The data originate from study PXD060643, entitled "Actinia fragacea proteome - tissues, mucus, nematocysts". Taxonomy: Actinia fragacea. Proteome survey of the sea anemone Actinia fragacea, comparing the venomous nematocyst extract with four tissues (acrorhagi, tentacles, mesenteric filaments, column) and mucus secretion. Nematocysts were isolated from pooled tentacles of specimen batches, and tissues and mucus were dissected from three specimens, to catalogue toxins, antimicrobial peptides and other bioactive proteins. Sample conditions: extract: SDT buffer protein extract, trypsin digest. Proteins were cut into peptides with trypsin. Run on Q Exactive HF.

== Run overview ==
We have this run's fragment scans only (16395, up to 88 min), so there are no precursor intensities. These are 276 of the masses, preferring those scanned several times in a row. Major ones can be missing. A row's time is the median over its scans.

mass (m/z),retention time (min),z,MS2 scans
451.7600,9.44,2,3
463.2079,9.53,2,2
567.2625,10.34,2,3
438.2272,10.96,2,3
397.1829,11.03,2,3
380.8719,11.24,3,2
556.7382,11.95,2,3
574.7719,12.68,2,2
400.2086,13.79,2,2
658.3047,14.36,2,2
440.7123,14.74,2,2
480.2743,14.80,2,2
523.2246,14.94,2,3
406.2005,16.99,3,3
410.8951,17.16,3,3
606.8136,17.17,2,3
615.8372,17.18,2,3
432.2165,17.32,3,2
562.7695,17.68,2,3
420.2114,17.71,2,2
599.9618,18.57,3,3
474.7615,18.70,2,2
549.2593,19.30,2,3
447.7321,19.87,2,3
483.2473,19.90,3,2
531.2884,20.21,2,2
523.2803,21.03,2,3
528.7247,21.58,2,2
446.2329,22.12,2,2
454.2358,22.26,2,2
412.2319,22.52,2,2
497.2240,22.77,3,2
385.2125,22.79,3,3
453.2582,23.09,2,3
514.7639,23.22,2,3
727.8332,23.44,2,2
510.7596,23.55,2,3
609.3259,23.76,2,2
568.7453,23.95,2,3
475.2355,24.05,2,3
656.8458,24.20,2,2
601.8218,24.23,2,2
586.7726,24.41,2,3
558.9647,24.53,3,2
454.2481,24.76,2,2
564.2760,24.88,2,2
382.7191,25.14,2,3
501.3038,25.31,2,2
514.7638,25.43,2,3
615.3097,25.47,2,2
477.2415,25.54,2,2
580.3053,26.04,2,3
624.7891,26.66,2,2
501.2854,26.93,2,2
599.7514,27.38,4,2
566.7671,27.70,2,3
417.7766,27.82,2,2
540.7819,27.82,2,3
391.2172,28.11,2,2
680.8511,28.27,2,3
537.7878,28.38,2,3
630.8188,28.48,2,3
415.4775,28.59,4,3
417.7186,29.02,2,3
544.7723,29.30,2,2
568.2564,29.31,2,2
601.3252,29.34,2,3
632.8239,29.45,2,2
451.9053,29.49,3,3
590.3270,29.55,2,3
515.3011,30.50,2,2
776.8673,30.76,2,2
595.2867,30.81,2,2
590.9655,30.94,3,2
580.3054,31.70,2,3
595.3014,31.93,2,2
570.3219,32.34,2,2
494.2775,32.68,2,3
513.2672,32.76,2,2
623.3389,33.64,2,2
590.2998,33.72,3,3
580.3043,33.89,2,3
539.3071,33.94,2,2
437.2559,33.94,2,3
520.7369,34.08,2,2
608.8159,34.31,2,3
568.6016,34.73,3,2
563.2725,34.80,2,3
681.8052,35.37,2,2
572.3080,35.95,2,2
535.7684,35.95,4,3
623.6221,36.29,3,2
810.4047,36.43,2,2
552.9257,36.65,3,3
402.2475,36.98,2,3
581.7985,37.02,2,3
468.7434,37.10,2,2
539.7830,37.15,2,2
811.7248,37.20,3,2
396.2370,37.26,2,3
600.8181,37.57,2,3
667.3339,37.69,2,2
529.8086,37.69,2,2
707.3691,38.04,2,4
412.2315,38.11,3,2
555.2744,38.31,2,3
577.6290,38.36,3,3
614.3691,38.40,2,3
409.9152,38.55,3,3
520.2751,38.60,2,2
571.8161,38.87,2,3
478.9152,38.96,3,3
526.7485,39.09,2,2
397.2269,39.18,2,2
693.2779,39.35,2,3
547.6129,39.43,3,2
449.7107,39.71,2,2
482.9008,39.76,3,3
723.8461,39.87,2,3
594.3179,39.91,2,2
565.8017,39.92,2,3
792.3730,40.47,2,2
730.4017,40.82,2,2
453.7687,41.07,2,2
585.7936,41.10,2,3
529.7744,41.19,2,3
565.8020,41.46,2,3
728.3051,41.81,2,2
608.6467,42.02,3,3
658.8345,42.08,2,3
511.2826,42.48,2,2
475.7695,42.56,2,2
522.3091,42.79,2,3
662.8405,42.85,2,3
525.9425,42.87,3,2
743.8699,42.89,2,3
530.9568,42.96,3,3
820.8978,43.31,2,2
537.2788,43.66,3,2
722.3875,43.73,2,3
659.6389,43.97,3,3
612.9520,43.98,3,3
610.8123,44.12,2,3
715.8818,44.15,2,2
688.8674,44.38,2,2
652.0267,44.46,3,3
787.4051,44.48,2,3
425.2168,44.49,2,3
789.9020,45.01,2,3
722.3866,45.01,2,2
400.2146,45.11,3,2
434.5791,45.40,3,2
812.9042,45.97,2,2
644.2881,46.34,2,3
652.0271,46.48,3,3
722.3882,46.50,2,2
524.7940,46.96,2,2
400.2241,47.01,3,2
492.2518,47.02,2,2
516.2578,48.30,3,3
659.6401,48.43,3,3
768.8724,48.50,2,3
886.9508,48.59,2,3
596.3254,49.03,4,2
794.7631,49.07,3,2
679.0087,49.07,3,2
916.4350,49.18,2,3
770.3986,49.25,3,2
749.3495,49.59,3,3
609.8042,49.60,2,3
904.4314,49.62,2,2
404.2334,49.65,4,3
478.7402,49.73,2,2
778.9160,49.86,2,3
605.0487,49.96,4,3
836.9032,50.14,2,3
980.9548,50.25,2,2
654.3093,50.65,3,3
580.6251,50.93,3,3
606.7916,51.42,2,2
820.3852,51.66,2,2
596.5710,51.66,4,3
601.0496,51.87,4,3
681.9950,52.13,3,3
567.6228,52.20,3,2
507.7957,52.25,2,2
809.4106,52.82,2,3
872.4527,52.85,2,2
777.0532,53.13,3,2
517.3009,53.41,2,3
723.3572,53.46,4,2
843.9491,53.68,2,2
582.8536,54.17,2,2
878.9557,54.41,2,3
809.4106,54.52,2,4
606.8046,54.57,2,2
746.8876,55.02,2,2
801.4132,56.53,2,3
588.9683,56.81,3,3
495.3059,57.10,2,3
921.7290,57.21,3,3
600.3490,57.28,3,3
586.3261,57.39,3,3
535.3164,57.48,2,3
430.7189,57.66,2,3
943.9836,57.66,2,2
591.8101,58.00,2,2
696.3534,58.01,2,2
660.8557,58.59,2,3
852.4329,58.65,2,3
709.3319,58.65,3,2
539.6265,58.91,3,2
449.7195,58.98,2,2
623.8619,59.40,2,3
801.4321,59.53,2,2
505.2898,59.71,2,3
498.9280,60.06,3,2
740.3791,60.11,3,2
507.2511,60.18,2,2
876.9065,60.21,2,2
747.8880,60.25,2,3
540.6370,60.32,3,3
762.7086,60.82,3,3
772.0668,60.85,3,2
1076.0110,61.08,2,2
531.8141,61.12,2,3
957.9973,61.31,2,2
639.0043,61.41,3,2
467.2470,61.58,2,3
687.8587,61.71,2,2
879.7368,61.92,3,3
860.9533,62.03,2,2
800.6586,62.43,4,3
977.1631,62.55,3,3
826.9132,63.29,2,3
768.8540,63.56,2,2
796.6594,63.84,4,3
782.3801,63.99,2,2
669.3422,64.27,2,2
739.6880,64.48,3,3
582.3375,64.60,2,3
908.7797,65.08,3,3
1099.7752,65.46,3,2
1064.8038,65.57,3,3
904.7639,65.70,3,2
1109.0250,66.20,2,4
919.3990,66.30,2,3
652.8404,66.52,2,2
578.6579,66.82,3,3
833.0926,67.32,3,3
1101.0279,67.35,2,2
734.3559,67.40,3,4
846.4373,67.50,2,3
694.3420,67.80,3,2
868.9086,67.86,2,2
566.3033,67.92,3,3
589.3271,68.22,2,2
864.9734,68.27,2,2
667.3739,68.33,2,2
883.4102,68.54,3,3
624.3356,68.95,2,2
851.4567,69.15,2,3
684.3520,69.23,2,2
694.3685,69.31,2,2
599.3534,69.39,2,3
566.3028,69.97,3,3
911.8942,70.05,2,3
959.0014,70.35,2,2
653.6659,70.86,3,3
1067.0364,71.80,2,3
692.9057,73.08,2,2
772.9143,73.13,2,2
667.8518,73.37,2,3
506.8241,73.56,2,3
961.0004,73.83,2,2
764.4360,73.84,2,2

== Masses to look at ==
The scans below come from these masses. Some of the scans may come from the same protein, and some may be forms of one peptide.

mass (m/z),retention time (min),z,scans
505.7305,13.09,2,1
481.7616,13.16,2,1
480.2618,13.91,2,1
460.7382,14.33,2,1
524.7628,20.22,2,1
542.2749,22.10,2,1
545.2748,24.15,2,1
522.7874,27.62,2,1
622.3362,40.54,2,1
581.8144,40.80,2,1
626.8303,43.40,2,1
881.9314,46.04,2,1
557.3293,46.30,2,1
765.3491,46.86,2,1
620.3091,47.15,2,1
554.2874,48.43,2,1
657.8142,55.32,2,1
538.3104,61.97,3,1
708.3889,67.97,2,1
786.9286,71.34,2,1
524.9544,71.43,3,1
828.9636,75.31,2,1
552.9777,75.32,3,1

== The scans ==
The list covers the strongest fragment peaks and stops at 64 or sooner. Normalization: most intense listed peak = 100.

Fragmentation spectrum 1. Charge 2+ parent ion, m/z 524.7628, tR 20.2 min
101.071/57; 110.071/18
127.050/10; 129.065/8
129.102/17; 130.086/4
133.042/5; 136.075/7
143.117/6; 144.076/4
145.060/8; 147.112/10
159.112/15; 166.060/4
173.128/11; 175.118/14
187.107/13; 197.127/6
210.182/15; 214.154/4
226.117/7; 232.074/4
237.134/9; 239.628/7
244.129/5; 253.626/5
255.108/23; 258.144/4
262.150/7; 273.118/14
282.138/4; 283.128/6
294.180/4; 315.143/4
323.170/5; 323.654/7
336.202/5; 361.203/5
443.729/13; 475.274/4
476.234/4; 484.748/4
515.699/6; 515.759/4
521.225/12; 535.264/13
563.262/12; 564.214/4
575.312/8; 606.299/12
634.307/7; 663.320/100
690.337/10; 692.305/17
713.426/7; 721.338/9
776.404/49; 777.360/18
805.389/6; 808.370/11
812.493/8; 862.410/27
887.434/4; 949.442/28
Labelled peaks:
- y1 +K, 147.112
- y3 +VD, 361.203
- y4 +D, 476.234
- y5 +S, 563.262
- y5^2+, 282.138
- y6 +E, 692.305
- y7 +L, 805.389
- y8 +G, 862.410
- y9 +S, 949.442
- b2 +VS, 187.107
- b3 +G, 244.129
- y1-18, 129.102
- y1-17, 130.086
- b3-18, 226.117
- a2, 159.112
- precursor-18^2+, 515.759
- internal SGL, 258.144
Top hit: VSGLESDVDK
Assignment confidence: 99%
From: Major antigen-like (LOC116302482, A0A6P8ILJ0, Actinia tenebrosa)

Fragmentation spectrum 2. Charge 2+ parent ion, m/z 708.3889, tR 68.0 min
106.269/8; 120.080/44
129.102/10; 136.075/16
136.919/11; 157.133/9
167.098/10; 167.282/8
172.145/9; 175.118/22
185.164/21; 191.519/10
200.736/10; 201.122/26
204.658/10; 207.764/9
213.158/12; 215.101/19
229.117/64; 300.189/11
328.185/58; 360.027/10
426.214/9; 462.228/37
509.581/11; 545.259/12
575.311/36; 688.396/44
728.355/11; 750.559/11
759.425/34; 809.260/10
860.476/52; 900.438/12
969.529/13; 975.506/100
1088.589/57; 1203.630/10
Labelled peaks:
- y1 +R, 175.118
- y4 +SAE, 462.228
- y5 +L, 575.311
- y6 +L, 688.396
- y7 +A, 759.425
- y8 +T, 860.476
- y9 +D, 975.506
- y10 +L, 1088.589
- b2 +LD, 229.117
- b3 +V, 328.185
- a2, 201.122
- a3, 300.189
- internal VL-28, 185.164
- internal VL, 213.158
- internal DV, 215.101
Top hit: LDVLDTALLSAER
Assignment confidence: 99%
From: Uncharacterized protein LOC116293369 (LOC116293369, A0A6P8HJT9, Actinia tenebrosa)

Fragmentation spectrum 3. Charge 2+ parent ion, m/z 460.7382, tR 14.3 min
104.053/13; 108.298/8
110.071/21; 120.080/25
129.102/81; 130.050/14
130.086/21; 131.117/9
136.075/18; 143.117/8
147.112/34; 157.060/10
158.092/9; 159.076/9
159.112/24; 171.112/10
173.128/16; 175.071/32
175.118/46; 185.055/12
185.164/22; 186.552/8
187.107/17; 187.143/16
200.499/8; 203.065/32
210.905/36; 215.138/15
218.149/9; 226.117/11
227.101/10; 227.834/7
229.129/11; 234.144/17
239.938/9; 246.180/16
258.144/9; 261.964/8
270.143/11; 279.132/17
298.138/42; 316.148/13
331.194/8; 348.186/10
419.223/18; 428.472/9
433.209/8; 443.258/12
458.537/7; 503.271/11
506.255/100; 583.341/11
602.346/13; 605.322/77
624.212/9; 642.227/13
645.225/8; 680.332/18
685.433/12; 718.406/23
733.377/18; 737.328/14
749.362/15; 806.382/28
Labelled peaks:
- y1 +K, 147.112
- y2 +S, 234.144
- y3 +N, 348.186
- y4 +A, 419.223
- y5 +S, 506.255
- y6 +V, 605.322
- y7 +L, 718.406
- b2 +DS, 203.065
- b3 +L, 316.148
- y1-18, 129.102
- y1-17, 130.086
- b2-18, 185.055
- b3-18, 298.138
- a2, 175.071
- internal VSA, 258.144
Top hit: DSLVSANSK
Assignment confidence: 99%
From: Major antigen-like (LOC116302482, A0A6P8ILJ0, Actinia tenebrosa)

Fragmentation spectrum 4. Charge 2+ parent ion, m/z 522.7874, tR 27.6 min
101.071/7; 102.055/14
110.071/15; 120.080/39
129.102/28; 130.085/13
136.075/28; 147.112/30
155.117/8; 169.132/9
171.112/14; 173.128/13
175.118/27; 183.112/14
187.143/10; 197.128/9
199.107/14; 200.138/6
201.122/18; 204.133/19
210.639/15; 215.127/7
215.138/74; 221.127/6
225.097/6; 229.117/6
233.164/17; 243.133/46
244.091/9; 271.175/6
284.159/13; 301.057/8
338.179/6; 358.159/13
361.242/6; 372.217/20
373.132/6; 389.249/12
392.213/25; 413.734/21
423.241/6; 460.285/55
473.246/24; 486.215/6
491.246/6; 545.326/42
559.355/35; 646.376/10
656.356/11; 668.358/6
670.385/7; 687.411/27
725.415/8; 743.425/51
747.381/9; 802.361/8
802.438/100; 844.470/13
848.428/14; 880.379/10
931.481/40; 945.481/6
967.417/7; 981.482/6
Labelled peaks:
- y1 +R, 175.118
- y3 +TL, 389.249
- y4 +A, 460.285
- y5 +V, 559.355
- y6 +Q, 687.411
- y7 +D, 802.438
- y8 +E, 931.481
- b2 +LE, 243.133
- b3 +D, 358.159
- b4 +Q, 486.215
- y2-17, 271.175
- y6-17, 670.385
- a2, 215.138
- internal EDQ, 373.132
- imm(Q), 101.071
- imm(E), 102.055
Top hit: LEDQVATLR
Assignment confidence: 99%
From: Major antigen-like (LOC116302482, A0A6P8ILJ0, Actinia tenebrosa)

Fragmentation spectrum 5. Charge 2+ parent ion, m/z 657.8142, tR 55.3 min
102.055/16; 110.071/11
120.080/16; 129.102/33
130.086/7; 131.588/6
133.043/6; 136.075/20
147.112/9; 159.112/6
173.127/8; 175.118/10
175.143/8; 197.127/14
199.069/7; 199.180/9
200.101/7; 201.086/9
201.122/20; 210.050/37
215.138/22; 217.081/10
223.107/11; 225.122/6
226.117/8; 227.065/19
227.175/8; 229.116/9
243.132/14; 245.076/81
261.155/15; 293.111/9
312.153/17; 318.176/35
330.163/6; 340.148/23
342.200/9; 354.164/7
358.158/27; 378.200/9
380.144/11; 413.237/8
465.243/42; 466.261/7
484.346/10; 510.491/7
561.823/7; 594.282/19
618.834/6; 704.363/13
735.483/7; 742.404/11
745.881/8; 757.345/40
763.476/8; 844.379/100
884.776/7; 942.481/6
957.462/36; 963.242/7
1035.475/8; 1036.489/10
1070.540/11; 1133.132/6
Labelled peaks:
- y1 +K, 147.112
- y2 +N, 261.155
- y3 +G, 318.176
- y4 +F, 465.243
- y5 +E, 594.282
- y6 +Y, 757.345
- y7 +S, 844.379
- y8 +L, 957.462
- y9 +L, 1070.540
- b2 +ED, 245.076
- b3 +L, 358.158
- y1-18, 129.102
- y1-17, 130.086
- b2-18, 227.065
- b3-18, 340.148
- a1, 102.055
- a2, 217.081
- a3, 330.163
- internal LS-28, 173.127
- internal LL-28, 199.180
- internal LS, 201.122
- internal LL, 227.175
- internal DL, 229.116
- internal YE, 293.111
- internal DLL, 342.200
- internal SYE, 380.144
- imm(F), 120.080
- imm(Y), 136.075
Top hit: EDLLSYEFGNK
Assignment confidence: 99%
From: Uncharacterized protein LOC116293369 (LOC116293369, A0A6P8HJT9, Actinia tenebrosa)

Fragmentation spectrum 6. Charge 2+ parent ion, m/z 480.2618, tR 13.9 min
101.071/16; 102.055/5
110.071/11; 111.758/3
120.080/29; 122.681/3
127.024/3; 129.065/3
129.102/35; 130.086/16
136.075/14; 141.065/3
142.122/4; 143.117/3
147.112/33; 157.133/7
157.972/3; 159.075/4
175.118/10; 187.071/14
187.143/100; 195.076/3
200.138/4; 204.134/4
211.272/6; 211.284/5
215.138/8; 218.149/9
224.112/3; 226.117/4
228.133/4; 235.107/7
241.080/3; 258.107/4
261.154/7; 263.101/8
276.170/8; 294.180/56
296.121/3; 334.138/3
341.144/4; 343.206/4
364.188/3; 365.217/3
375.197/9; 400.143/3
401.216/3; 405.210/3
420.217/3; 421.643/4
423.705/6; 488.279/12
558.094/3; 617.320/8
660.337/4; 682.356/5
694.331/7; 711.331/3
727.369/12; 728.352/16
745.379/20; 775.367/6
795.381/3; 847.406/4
Labelled peaks:
- y1 +K, 147.112
- y2 +N, 261.154
- y3 +N, 375.197
- y4 +L, 488.279
- y5 +E, 617.320
- y6 +Q, 745.379
- b2 +TI, 215.138
- y1-18, 129.102
- y1-17, 130.086
- y6-18, 727.369
- y6-17, 728.352
- y6-18^2+, 364.188
- a2, 187.143
- imm(Q), 101.071
- imm(E), 102.055
Top hit: TIQELNNK
Assignment confidence: 99%
From: Major antigen-like (LOC116302482, A0A6P8ILJ0, Actinia tenebrosa)

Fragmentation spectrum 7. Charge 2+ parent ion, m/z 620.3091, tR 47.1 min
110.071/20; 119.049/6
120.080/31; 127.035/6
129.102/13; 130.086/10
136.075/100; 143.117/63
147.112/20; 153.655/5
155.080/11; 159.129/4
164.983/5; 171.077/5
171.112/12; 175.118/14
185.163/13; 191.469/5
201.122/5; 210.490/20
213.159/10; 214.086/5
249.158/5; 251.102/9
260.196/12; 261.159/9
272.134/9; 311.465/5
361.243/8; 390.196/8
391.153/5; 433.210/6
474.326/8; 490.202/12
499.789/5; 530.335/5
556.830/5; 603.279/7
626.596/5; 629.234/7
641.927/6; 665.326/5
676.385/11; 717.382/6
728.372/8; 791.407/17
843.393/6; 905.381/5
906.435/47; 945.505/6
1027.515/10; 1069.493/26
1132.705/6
Labelled peaks:
- y1 +K, 147.112
- y2 +L, 260.196
- y3 +T, 361.243
- y4 +L, 474.326
- y6 +SD, 676.385
- y7 +D, 791.407
- y8 +D, 906.435
- y9 +Y, 1069.493
- b2 +GL, 171.112
- y1-18, 129.102
- y1-17, 130.086
- a2, 143.117
- imm(Y), 136.075
Top hit: GLYDDSDLTLK
Assignment confidence: 99%
From: Major antigen-like (LOC116302482, A0A6P8ILJ0, Actinia tenebrosa)

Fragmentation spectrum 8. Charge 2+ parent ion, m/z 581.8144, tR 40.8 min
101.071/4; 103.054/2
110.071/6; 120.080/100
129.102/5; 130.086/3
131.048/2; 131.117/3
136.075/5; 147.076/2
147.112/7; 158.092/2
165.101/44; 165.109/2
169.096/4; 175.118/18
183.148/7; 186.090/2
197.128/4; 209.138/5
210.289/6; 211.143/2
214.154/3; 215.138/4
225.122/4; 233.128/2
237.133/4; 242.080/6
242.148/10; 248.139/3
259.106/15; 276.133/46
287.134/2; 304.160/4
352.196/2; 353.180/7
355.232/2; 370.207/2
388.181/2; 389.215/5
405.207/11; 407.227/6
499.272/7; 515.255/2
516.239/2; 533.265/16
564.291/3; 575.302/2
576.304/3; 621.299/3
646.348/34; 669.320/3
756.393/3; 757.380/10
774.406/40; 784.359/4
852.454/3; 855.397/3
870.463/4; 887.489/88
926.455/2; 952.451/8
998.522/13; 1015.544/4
Labelled peaks:
- y1 +R, 175.118
- y2 +E, 304.160
- y3 +T, 405.207
- y4 +Q, 533.265
- y5 +L, 646.348
- y6 +Q, 774.406
- y7 +L, 887.489
- y8 +Q, 1015.544
- b2 +FQ, 276.133
- b3 +L, 389.215
- y1-17, 158.092
- y2-17, 287.134
- y3-17, 388.181
- y4-18, 515.255
- y4-17, 516.239
- y6-18, 756.393
- y6-17, 757.380
- y7-17, 870.463
- y8-17, 998.522
- b2-17, 259.106
- a2, 248.139
- internal QL-28, 214.154
- internal QL, 242.148
- internal LQL, 355.232
- internal QLQ, 370.207
- imm(Q), 101.071
- imm(F), 120.080
Top hit: FQLQLQTER
Assignment confidence: 99%
From: Major antigen-like (LOC116302482, A0A6P8ILJ0, Actinia tenebrosa)

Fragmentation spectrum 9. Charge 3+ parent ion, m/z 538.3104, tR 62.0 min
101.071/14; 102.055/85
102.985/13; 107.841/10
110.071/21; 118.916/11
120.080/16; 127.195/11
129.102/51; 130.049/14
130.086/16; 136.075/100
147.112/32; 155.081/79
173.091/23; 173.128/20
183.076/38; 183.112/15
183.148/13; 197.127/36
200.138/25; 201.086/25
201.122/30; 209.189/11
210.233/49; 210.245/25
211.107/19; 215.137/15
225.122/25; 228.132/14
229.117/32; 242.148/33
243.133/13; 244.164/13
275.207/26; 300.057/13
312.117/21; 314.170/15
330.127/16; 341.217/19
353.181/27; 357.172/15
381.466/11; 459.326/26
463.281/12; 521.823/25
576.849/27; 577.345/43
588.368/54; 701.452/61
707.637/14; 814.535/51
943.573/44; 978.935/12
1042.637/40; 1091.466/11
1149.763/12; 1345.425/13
Labelled peaks:
- y1 +K, 147.112
- y2 +K, 275.207
- y4 +AL, 459.326
- y5 +E, 588.368
- y6 +L, 701.452
- y7 +L, 814.535
- y8 +E, 943.573
- y9 +V, 1042.637
- y9^2+, 521.823
- b2 +EA, 201.086
- b3 +E, 330.127
- y1-18, 129.102
- y1-17, 130.086
- y8-18^2+, 463.281
- y10-18^2+, 576.849
- y10-17^2+, 577.345
- b2-18, 183.076
- b3-18, 312.117
- a1, 102.055
- a2, 173.091
- internal QV-28, 200.138
- internal VE-28, 201.122
- internal VE-18, 211.107
- internal EL-28, 215.137
- internal EL-18, 225.122
- internal QV, 228.132
- internal VE, 229.117
- internal LQ, 242.148
- internal EL, 243.133
- internal AEL, 314.170
- internal LQV, 341.217
- internal QVE, 357.172
- imm(Q), 101.071
Top hit: EAELQVELLEALKK
Assignment confidence: 99%
From: Major antigen-like (LOC116302482, A0A6P8ILJ0, Actinia tenebrosa)

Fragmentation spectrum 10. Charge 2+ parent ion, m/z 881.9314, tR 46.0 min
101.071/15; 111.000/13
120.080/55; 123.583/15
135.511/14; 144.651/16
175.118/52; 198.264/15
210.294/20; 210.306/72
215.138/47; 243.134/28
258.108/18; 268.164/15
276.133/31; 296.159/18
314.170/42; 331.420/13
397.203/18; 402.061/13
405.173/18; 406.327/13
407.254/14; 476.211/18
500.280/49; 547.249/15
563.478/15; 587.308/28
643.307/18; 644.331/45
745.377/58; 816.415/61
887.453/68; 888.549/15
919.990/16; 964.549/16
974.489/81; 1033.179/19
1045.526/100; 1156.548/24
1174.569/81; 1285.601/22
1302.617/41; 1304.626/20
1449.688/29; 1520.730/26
Labelled peaks:
- y1 +R, 175.118
- y4 +PID, 500.280
- y5 +S, 587.308
- y6 +G, 644.331
- y7 +T, 745.377
- y8 +A, 816.415
- y9 +A, 887.453
- y10 +S, 974.489
- y11 +A, 1045.526
- y12 +E, 1174.569
- y13 +Q, 1302.617
- y14 +F, 1449.688
- y15 +A, 1520.730
- b2 +EI, 243.134
- b3 +A, 314.170
- y12-18, 1156.548
- y13-17, 1285.601
- y13-17^2+, 643.307
- b3-18, 296.159
- a2, 215.138
- internal QE, 258.108
- internal FQ, 276.133
- internal FQE, 405.173
- internal AFQE, 476.211
- imm(Q), 101.071
- imm(F), 120.080
Top hit: EIAFQEASAATGSPIDR
Assignment confidence: 99%
From: Uncharacterized protein LOC116293369 (LOC116293369, A0A6P8HJT9, Actinia tenebrosa)

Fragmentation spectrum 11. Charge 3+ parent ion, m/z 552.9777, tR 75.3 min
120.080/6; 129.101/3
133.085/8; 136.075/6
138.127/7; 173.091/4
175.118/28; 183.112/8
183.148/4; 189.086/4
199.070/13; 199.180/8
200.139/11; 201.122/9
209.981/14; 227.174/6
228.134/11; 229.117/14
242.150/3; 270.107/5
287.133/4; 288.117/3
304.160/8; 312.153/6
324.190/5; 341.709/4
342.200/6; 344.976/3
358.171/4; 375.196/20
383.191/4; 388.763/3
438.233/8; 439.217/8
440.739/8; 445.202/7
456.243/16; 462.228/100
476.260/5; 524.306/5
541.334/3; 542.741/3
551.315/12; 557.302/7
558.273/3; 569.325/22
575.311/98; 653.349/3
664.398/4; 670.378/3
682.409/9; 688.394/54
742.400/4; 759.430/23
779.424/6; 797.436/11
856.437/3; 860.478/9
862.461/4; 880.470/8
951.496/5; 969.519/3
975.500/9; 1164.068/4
Labelled peaks:
- y1 +R, 175.118
- y2 +E, 304.160
- y3 +A, 375.196
- y4 +S, 462.228
- y5 +L, 575.311
- y6 +L, 688.394
- y7 +A, 759.430
- y8 +T, 860.478
- y9 +D, 975.500
- b2 +QV, 228.134
- b4 +LD, 456.243
- b5 +I, 569.325
- b6 +L, 682.409
- b7 +D, 797.436
- b9 +TA, 969.519
- y2-17, 287.133
- y3-17, 358.171
- y4-17, 445.202
- y5-18, 557.302
- y6-18, 670.378
- y7-17, 742.400
- b3-17, 324.190
- b4-18, 438.233
- b4-17, 439.217
- b5-18, 551.315
- b6-18, 664.398
- b7-18, 779.424
- b8-18, 880.470
- a2, 200.139
- a5, 541.334
- internal TA, 173.091
- internal LS-18, 183.112
- internal IL-28, 199.180
- internal LS, 201.122
- internal IL, 227.174
- internal LD, 229.117
- internal DTA-18, 270.107
- internal DTA, 288.117
- internal LDI, 342.200
Top hit: QVLDILDTALLSAER
Assignment confidence: 99%
From: a variant or close relative of Uncharacterized protein LOC116293369 (LOC116293369, A0A6P8HJT9, Actinia tenebrosa)

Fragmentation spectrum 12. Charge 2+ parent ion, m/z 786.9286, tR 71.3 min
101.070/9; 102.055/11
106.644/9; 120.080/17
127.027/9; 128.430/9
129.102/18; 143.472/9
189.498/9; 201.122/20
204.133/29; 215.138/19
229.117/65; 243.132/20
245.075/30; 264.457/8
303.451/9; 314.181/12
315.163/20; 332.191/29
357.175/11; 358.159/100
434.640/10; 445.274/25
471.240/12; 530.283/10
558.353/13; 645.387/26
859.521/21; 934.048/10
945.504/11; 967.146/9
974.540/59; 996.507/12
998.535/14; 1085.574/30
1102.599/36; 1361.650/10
Labelled peaks:
- y2 +GK, 204.133
- y3 +Q, 332.191
- y4 +L, 445.274
- y5 +L, 558.353
- y6 +S, 645.387
- y8 +TL, 859.521
- y9 +D, 974.540
- y10 +Q, 1102.599
- b2 +ID, 229.117
- b3 +E, 358.159
- b4 +L, 471.240
- y1-18, 129.102
- y3-18, 314.181
- y3-17, 315.163
- y10-17, 1085.574
- a2, 201.122
- internal TL, 215.138
- internal EL, 243.132
- internal DE, 245.075
- internal LQD, 357.175
- imm(Q), 101.070
- imm(E), 102.055
Top hit: IDELQDTLSLLQGK
Assignment confidence: 99%
From: Major antigen-like (LOC116302482, A0A6P8ILJ0, Actinia tenebrosa)

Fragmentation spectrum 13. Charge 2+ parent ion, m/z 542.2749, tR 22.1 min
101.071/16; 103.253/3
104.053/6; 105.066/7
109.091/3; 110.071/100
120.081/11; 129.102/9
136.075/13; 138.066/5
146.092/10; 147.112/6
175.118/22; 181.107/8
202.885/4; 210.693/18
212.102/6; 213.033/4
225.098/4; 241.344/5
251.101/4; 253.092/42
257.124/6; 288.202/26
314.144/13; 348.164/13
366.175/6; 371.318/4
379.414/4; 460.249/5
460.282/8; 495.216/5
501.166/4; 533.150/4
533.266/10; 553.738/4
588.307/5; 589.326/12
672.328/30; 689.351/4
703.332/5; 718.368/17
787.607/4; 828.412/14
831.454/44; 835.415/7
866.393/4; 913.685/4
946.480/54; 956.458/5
Labelled peaks:
- y1 +R, 175.118
- y4 +TLA, 460.282
- y5 +E, 589.326
- y6 +E, 718.368
- y7 +L, 831.454
- y8 +D, 946.480
- b2 +HD, 253.092
- b3 +L, 366.175
- b4 +E, 495.216
- b3-18, 348.164
- a2, 225.098
- precursor-18^2+, 533.266
- imm(H), 110.071
Top hit: HDLEETLAR
Assignment confidence: 99%
From: Major antigen-like (LOC116302482, A0A6P8ILJ0, Actinia tenebrosa)

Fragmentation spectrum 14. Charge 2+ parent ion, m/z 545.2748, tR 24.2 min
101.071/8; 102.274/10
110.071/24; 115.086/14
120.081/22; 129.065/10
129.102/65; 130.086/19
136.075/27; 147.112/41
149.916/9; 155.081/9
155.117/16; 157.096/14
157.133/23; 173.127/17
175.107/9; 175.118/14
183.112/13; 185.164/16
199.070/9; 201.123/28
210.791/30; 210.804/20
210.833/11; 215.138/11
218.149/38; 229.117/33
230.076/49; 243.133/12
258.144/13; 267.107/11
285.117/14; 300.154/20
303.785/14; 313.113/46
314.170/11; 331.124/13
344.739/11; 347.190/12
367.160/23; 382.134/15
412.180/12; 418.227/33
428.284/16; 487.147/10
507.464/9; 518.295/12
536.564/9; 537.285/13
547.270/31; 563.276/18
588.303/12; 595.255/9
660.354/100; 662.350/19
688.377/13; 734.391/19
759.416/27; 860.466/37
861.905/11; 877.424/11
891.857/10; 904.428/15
Labelled peaks:
- y1 +K, 147.112
- y2 +A, 218.149
- y3 +E, 347.190
- y4 +A, 418.227
- y5 +E, 547.270
- y6 +L, 660.354
- y7 +V, 759.416
- y8 +T, 860.466
- b2 +DN, 230.076
- b3 +T, 331.124
- y1-18, 129.102
- y1-17, 130.086
- y2-17, 201.123
- b3-18, 313.113
- b4-18, 412.180
- internal LEA, 314.170
Top hit: DNTVLEAEAK
Assignment confidence: 99%
From: Major antigen-like (LOC116302482, A0A6P8ILJ0, Actinia tenebrosa)

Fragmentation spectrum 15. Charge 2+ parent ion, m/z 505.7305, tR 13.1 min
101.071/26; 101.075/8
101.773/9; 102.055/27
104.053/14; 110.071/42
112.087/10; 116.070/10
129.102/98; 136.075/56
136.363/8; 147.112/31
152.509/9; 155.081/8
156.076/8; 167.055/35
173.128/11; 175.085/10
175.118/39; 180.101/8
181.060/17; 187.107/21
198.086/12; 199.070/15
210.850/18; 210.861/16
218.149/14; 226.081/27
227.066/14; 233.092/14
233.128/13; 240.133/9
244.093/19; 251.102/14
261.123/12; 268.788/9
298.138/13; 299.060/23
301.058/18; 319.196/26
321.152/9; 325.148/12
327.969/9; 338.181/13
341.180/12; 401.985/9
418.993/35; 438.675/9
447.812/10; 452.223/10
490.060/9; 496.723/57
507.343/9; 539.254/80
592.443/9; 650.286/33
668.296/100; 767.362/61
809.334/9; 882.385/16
Labelled peaks:
- y1 +R, 175.118
- y2 +Y, 338.181
- y3 +N, 452.223
- y4 +S, 539.254
- y5 +E, 668.296
- y6 +V, 767.362
- y7 +D, 882.385
- b2 +QD, 244.093
- y2-17, 321.152
- y4-18^2+, 261.123
- y5-18, 650.286
- b2-18, 226.081
- b2-17, 227.066
- b3-18, 325.148
- a1, 101.071
- precursor-18^2+, 496.723
- imm(E), 102.055
- imm(R-17), 112.087
- imm(Y), 136.075
Top hit: QDVESNYR
Assignment confidence: 99%
From: Major antigen-like (LOC116302482, A0A6P8ILJ0, Actinia tenebrosa)

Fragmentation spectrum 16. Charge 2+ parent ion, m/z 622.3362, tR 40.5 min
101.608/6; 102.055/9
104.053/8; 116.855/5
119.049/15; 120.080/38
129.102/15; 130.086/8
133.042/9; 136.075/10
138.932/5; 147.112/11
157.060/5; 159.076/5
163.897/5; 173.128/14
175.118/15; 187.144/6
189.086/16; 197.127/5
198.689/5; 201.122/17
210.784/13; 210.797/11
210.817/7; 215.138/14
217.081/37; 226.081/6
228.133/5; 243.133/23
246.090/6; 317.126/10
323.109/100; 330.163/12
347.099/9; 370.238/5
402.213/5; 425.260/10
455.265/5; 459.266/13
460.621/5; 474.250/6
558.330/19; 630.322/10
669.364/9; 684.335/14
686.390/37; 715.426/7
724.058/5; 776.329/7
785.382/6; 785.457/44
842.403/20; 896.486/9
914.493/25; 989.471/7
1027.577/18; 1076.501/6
Labelled peaks:
- y1 +R, 175.118
- y4 +NGL, 459.266
- y5 +V, 558.330
- y6 +Q, 686.390
- y7 +V, 785.457
- y8 +E, 914.493
- y9 +L, 1027.577
- b2 +SE, 217.081
- b3 +L, 330.163
- y6-17, 669.364
- y8-18, 896.486
- a2, 189.086
- imm(E), 102.055
Top hit: SELEVQVNGLR
Assignment confidence: 99%
From: Major antigen-like (LOC116302482, A0A6P8ILJ0, Actinia tenebrosa)
Likely co-fragmented peptide: LSLC[Carbamidomethyl]GEESFGTGSDHIR, 3+, precursor 622.29. Ions: b2 201.122, y3 425.260, y6 684.335, y7 785.382, y8 842.403, y9 989.471, y10 1076.501

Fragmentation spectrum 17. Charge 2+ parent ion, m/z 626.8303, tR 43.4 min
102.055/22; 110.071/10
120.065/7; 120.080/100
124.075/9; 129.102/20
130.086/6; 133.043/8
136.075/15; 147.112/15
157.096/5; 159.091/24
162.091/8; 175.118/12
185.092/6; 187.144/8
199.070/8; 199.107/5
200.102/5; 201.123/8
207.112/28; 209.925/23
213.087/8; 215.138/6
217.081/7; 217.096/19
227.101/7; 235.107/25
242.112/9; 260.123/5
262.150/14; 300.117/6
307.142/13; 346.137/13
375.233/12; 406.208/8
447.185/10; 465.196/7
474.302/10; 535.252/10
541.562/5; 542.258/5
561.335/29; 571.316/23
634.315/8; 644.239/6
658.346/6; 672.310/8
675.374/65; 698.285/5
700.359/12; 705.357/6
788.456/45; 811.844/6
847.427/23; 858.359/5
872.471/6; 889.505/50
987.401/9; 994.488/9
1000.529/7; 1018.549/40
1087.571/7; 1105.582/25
Labelled peaks:
- y1 +R, 175.118
- y2 +S, 262.150
- y3 +I, 375.233
- y4 +V, 474.302
- y5 +S, 561.335
- y6 +N, 675.374
- y7 +L, 788.456
- y8 +T, 889.505
- y9 +E, 1018.549
- y10 +S, 1105.582
- b2 +FS, 235.107
- b4 +ET, 465.196
- y6-17, 658.346
- y9-18, 1000.529
- y10-18, 1087.571
- b2-18, 217.096
- b3-18, 346.137
- b4-18, 447.185
- a2, 207.112
- internal TL-28, 187.144
- internal SE-18, 199.070
- internal IS, 201.123
- internal TL, 215.138
- internal SE, 217.081
- imm(E), 102.055
- imm(F), 120.080
Top hit: FSETLNSVISR
Assignment confidence: 99%
From: Major antigen-like (LOC116302482, A0A6P8ILJ0, Actinia tenebrosa)

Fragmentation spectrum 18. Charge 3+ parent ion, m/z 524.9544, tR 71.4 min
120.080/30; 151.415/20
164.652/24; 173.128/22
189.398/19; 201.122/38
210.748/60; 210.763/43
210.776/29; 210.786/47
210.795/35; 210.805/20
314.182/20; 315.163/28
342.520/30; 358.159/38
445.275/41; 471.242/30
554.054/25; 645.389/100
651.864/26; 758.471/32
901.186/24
Same neutral mass as scan 12, in a different charge state and at about the same time. Shared peaks include that scan's b3, b4, y4 and y6.
Labelled peaks:
- y4, 445.275
- y6 +SL, 645.389
- y7 +L, 758.471
- b3 +IDE, 358.159
- b4 +L, 471.242
- y3-18, 314.182
- y3-17, 315.163
- a2, 201.122
Top hit: IDELQDTLSLLQGK
Assignment confidence: 90%
From: Major antigen-like (LOC116302482, A0A6P8ILJ0, Actinia tenebrosa)

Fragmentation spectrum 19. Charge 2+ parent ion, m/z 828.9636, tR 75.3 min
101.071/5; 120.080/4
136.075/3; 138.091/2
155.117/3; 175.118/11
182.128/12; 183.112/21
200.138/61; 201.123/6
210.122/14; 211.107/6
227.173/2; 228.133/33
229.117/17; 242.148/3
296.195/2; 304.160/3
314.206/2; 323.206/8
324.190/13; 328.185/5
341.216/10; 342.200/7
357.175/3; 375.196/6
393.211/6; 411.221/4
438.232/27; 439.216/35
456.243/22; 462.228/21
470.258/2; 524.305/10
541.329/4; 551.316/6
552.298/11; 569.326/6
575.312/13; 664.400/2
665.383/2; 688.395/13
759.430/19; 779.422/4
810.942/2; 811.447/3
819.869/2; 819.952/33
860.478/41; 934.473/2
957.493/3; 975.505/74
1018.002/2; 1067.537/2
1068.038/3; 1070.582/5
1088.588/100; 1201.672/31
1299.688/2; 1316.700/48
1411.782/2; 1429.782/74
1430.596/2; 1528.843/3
Same neutral mass as scan 11, in a different charge state and at about the same time. Shared peaks include scan 11's y2, y3, y4, y5, y6, y7, y8 and y9.
Labelled peaks:
- y1 +R, 175.118
- y2 +E, 304.160
- y3 +A, 375.196
- y4 +S, 462.228
- y5 +L, 575.312
- y6 +L, 688.395
- y7 +A, 759.430
- y8 +T, 860.478
- y9 +D, 975.505
- y10 +L, 1088.588
- y11 +I, 1201.672
- y12 +D, 1316.700
- y13 +L, 1429.782
- y14 +V, 1528.843
- b2 +QV, 228.133
- b3 +L, 341.216
- b4 +D, 456.243
- b5 +I, 569.326
- y9-18, 957.493
- y10-18, 1070.582
- y13-18, 1411.782
- b2-18, 210.122
- b2-17, 211.107
- b3-18, 323.206
- b3-17, 324.190
- b4-18, 438.232
- b4-17, 439.216
- b5-18, 551.316
- b5-17, 552.298
- b6-18, 664.400
- b6-17, 665.383
- b7-18, 779.422
- a1, 101.071
- a2, 200.138
- a5, 541.329
- precursor-18^2+, 819.952
- internal LS-18, 183.112
- internal LS, 201.123
- internal IL, 227.173
- internal LD, 229.117
- internal LLS-18, 296.195
- internal LLS, 314.206
- internal VLD, 328.185
- internal LDI, 342.200
Top hit: QVLDILDTALLSAER
Assignment confidence: 99%
From: a variant or close relative of Uncharacterized protein LOC116293369 (LOC116293369, A0A6P8HJT9, Actinia tenebrosa)

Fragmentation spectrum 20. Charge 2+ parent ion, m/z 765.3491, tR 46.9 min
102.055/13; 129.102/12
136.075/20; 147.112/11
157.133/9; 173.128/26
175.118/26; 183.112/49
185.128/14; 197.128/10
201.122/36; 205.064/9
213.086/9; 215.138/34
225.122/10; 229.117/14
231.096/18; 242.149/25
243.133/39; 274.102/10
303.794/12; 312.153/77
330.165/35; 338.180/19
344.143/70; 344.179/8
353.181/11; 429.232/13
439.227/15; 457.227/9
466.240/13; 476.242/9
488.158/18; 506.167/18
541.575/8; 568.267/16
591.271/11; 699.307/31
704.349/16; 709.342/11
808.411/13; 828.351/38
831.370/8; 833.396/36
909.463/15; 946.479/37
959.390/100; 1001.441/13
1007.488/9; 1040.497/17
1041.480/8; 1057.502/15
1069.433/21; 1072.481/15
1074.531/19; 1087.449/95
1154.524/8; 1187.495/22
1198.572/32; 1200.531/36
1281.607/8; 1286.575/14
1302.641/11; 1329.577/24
Labelled peaks:
- y1 +R, 175.118
- y2 +Y, 338.180
- y3 +T, 439.227
- y4 +E, 568.267
- y5 +M, 699.307
- y6 +E, 828.351
- y7 +M, 959.390
- y8 +Q, 1087.449
- y9 +I, 1200.531
- y10 +E, 1329.577
- b2 +VT, 201.122
- b3 +E, 330.165
- y8-18, 1069.433
- b2-18, 183.112
- b3-18, 312.153
- a2, 173.128
- internal TE-18, 213.086
- internal EI-28, 215.138
- internal EI-18, 225.122
- internal TE, 231.096
- internal IQ, 242.149
- internal EI, 243.133
- internal TEI, 344.179
- imm(E), 102.055
- imm(Y), 136.075
Top hit: VTEIQMEMETYR
Assignment confidence: 99%
From: Major antigen-like (LOC116302482, A0A6P8ILJ0, Actinia tenebrosa)

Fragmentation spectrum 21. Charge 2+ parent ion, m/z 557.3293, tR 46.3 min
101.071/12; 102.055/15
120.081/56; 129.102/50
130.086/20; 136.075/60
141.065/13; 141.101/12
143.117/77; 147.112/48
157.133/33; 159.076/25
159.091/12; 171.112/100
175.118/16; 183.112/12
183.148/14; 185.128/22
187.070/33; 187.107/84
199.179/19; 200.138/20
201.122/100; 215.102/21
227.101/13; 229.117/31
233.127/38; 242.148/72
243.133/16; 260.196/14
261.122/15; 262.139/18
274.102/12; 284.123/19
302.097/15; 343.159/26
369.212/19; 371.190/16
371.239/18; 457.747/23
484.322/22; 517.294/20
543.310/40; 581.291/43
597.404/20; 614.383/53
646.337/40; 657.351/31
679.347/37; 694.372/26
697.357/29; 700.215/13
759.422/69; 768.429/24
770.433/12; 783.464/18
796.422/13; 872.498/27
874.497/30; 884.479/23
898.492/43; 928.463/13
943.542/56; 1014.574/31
Labelled peaks:
- y1 +K, 147.112
- y4 +QLE, 517.294
- y5 +E, 646.337
- y6 +I, 759.422
- y7 +I, 872.498
- y8 +A, 943.542
- y9 +A, 1014.574
- b2 +VA, 171.112
- b3 +A, 242.148
- y1-18, 129.102
- y1-17, 130.086
- a2, 143.117
- internal IEQ, 371.190
- imm(Q), 101.071
- imm(E), 102.055
Top hit: VAAIIEQLEK
Assignment confidence: 98%
From: a variant or close relative of Uncharacterized protein LOC116293369 (LOC116293369, A0A6P8HJT9, Actinia tenebrosa)

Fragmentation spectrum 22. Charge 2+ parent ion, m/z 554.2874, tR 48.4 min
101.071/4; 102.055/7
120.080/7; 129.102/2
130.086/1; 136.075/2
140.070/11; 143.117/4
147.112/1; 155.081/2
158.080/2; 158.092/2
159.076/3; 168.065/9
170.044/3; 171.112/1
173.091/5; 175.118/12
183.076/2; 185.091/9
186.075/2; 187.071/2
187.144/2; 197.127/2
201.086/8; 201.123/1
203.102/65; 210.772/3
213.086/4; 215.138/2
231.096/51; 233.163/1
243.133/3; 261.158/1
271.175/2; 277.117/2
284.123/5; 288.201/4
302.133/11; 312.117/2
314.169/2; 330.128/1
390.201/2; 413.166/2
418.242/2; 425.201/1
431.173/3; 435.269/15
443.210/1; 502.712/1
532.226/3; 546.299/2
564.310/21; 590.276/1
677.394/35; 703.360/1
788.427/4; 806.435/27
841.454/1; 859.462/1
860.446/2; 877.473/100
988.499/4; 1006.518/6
Labelled peaks:
- y1 +R, 175.118
- y2 +L, 288.201
- y3 +F, 435.269
- y4 +E, 564.310
- y5 +L, 677.394
- y6 +E, 806.435
- y7 +A, 877.473
- y8 +E, 1006.518
- b2 +TE, 231.096
- b3 +A, 302.133
- b4 +E, 431.173
- y1-17, 158.092
- y2-17, 271.175
- y3-17, 418.242
- y4-18, 546.299
- y6-18, 788.427
- y7-18, 859.462
- y7-17, 860.446
- y8-18, 988.499
- b2-18, 213.086
- b3-18, 284.123
- b4-18, 413.166
- a2, 203.102
- internal EA-28, 173.091
- internal EA-18, 183.076
- internal EA, 201.086
- internal EL-28, 215.138
- internal FL-28, 233.163
- internal EL, 243.133
- internal FL, 261.158
- internal EF, 277.117
- internal EAE-18, 312.117
- internal AEL, 314.169
- internal EAE, 330.128
- internal LEF, 390.201
- internal EAEL, 443.210
- imm(E), 102.055
- imm(F), 120.080
Top hit: TEAELEFLR
Assignment confidence: 99%
From: Major antigen-like (LOC116302482, A0A6P8ILJ0, Actinia tenebrosa)

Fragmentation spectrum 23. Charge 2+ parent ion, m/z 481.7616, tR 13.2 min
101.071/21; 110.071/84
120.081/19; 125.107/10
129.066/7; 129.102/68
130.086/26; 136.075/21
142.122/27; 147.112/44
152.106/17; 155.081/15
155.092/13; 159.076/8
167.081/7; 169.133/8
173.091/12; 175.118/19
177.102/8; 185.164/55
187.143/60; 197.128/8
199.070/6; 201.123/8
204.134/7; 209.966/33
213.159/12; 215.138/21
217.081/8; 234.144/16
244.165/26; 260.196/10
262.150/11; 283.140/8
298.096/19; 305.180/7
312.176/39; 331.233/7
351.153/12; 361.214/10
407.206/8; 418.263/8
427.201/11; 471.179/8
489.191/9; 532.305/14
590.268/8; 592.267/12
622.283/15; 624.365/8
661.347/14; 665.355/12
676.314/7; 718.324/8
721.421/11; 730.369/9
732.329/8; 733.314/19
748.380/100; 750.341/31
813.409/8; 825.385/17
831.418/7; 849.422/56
Labelled peaks:
- y1 +K, 147.112
- y2 +L, 260.196
- y3 +A, 331.233
- y4 +S, 418.263
- y5 +N, 532.305
- y6 +E, 661.347
- y7 +S, 748.380
- y8 +T, 849.422
- b2 +LT, 215.138
- y1-18, 129.102
- y1-17, 130.086
- y4-17^2+, 201.123
- y7-18, 730.369
- y8-18, 831.418
- b2-18, 197.128
- a2, 187.143
Top hit: LTSENSALK
Assignment confidence: 99%
From: Major antigen-like (LOC116302482, A0A6P8ILJ0, Actinia tenebrosa)

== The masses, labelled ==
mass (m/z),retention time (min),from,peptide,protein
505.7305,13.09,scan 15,QDVESNYR,Major antigen-like (A0A6P8ILJ0)
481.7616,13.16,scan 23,LTSENSALK,Major antigen-like (A0A6P8ILJ0)
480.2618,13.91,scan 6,TIQELNNK,Major antigen-like (A0A6P8ILJ0)
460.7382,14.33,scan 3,DSLVSANSK,Major antigen-like (A0A6P8ILJ0)
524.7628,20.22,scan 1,VSGLESDVDK,Major antigen-like (A0A6P8ILJ0)
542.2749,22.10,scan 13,HDLEETLAR,Major antigen-like (A0A6P8ILJ0)
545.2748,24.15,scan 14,DNTVLEAEAK,Major antigen-like (A0A6P8ILJ0)
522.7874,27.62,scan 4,LEDQVATLR,Major antigen-like (A0A6P8ILJ0)
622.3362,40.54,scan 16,SELEVQVNGLR,Major antigen-like (A0A6P8ILJ0)
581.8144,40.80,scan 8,FQLQLQTER,Major antigen-like (A0A6P8ILJ0)
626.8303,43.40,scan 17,FSETLNSVISR,Major antigen-like (A0A6P8ILJ0)
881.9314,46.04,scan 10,EIAFQEASAATGSPIDR,Uncharacterized protein LOC116293369 (A0A6P8HJT9)
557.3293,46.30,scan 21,VAAIIEQLEK,a variant or close relative of Uncharacterized protein LOC116293369 (A0A6P8HJT9)
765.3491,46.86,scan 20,VTEIQMEMETYR,Major antigen-like (A0A6P8ILJ0)
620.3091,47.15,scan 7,GLYDDSDLTLK,Major antigen-like (A0A6P8ILJ0)
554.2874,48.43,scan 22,TEAELEFLR,Major antigen-like (A0A6P8ILJ0)
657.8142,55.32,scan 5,EDLLSYEFGNK,Uncharacterized protein LOC116293369 (A0A6P8HJT9)
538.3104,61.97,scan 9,EAELQVELLEALKK,Major antigen-like (A0A6P8ILJ0)
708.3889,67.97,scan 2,LDVLDTALLSAER,Uncharacterized protein LOC116293369 (A0A6P8HJT9)
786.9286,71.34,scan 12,IDELQDTLSLLQGK,Major antigen-like (A0A6P8ILJ0)
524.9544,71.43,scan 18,IDELQDTLSLLQGK,Major antigen-like (A0A6P8ILJ0)
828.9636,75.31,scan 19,QVLDILDTALLSAER,a variant or close relative of Uncharacterized protein LOC116293369 (A0A6P8HJT9)
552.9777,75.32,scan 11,QVLDILDTALLSAER,a variant or close relative of Uncharacterized protein LOC116293369 (A0A6P8HJT9)

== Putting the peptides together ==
- Scans 1, 3, 4, 6, 7, 8, 9, 12, 13, 14, 15, 16, 17, 18, 20, 22 and 23: 16 peptides of Major antigen-like (LOC116302482, A0A6P8ILJ0, Actinia tenebrosa). These scans cover residues 47-57, 76-84, 229-238, 341-349, 367-375, 631-638, 699-708, 1000-1010, 1014-1021, 1304-1312, 2116-2129, 2423-2431, 2553-2566, 2591-2599, 2704-2715 and 2768-2778 of its 3603 residues.
- Scans 2, 5, 10, 11, 19 and 21: 5 peptides of Uncharacterized protein LOC116293369 (LOC116293369, A0A6P8HJT9, Actinia tenebrosa) or of its close relatives.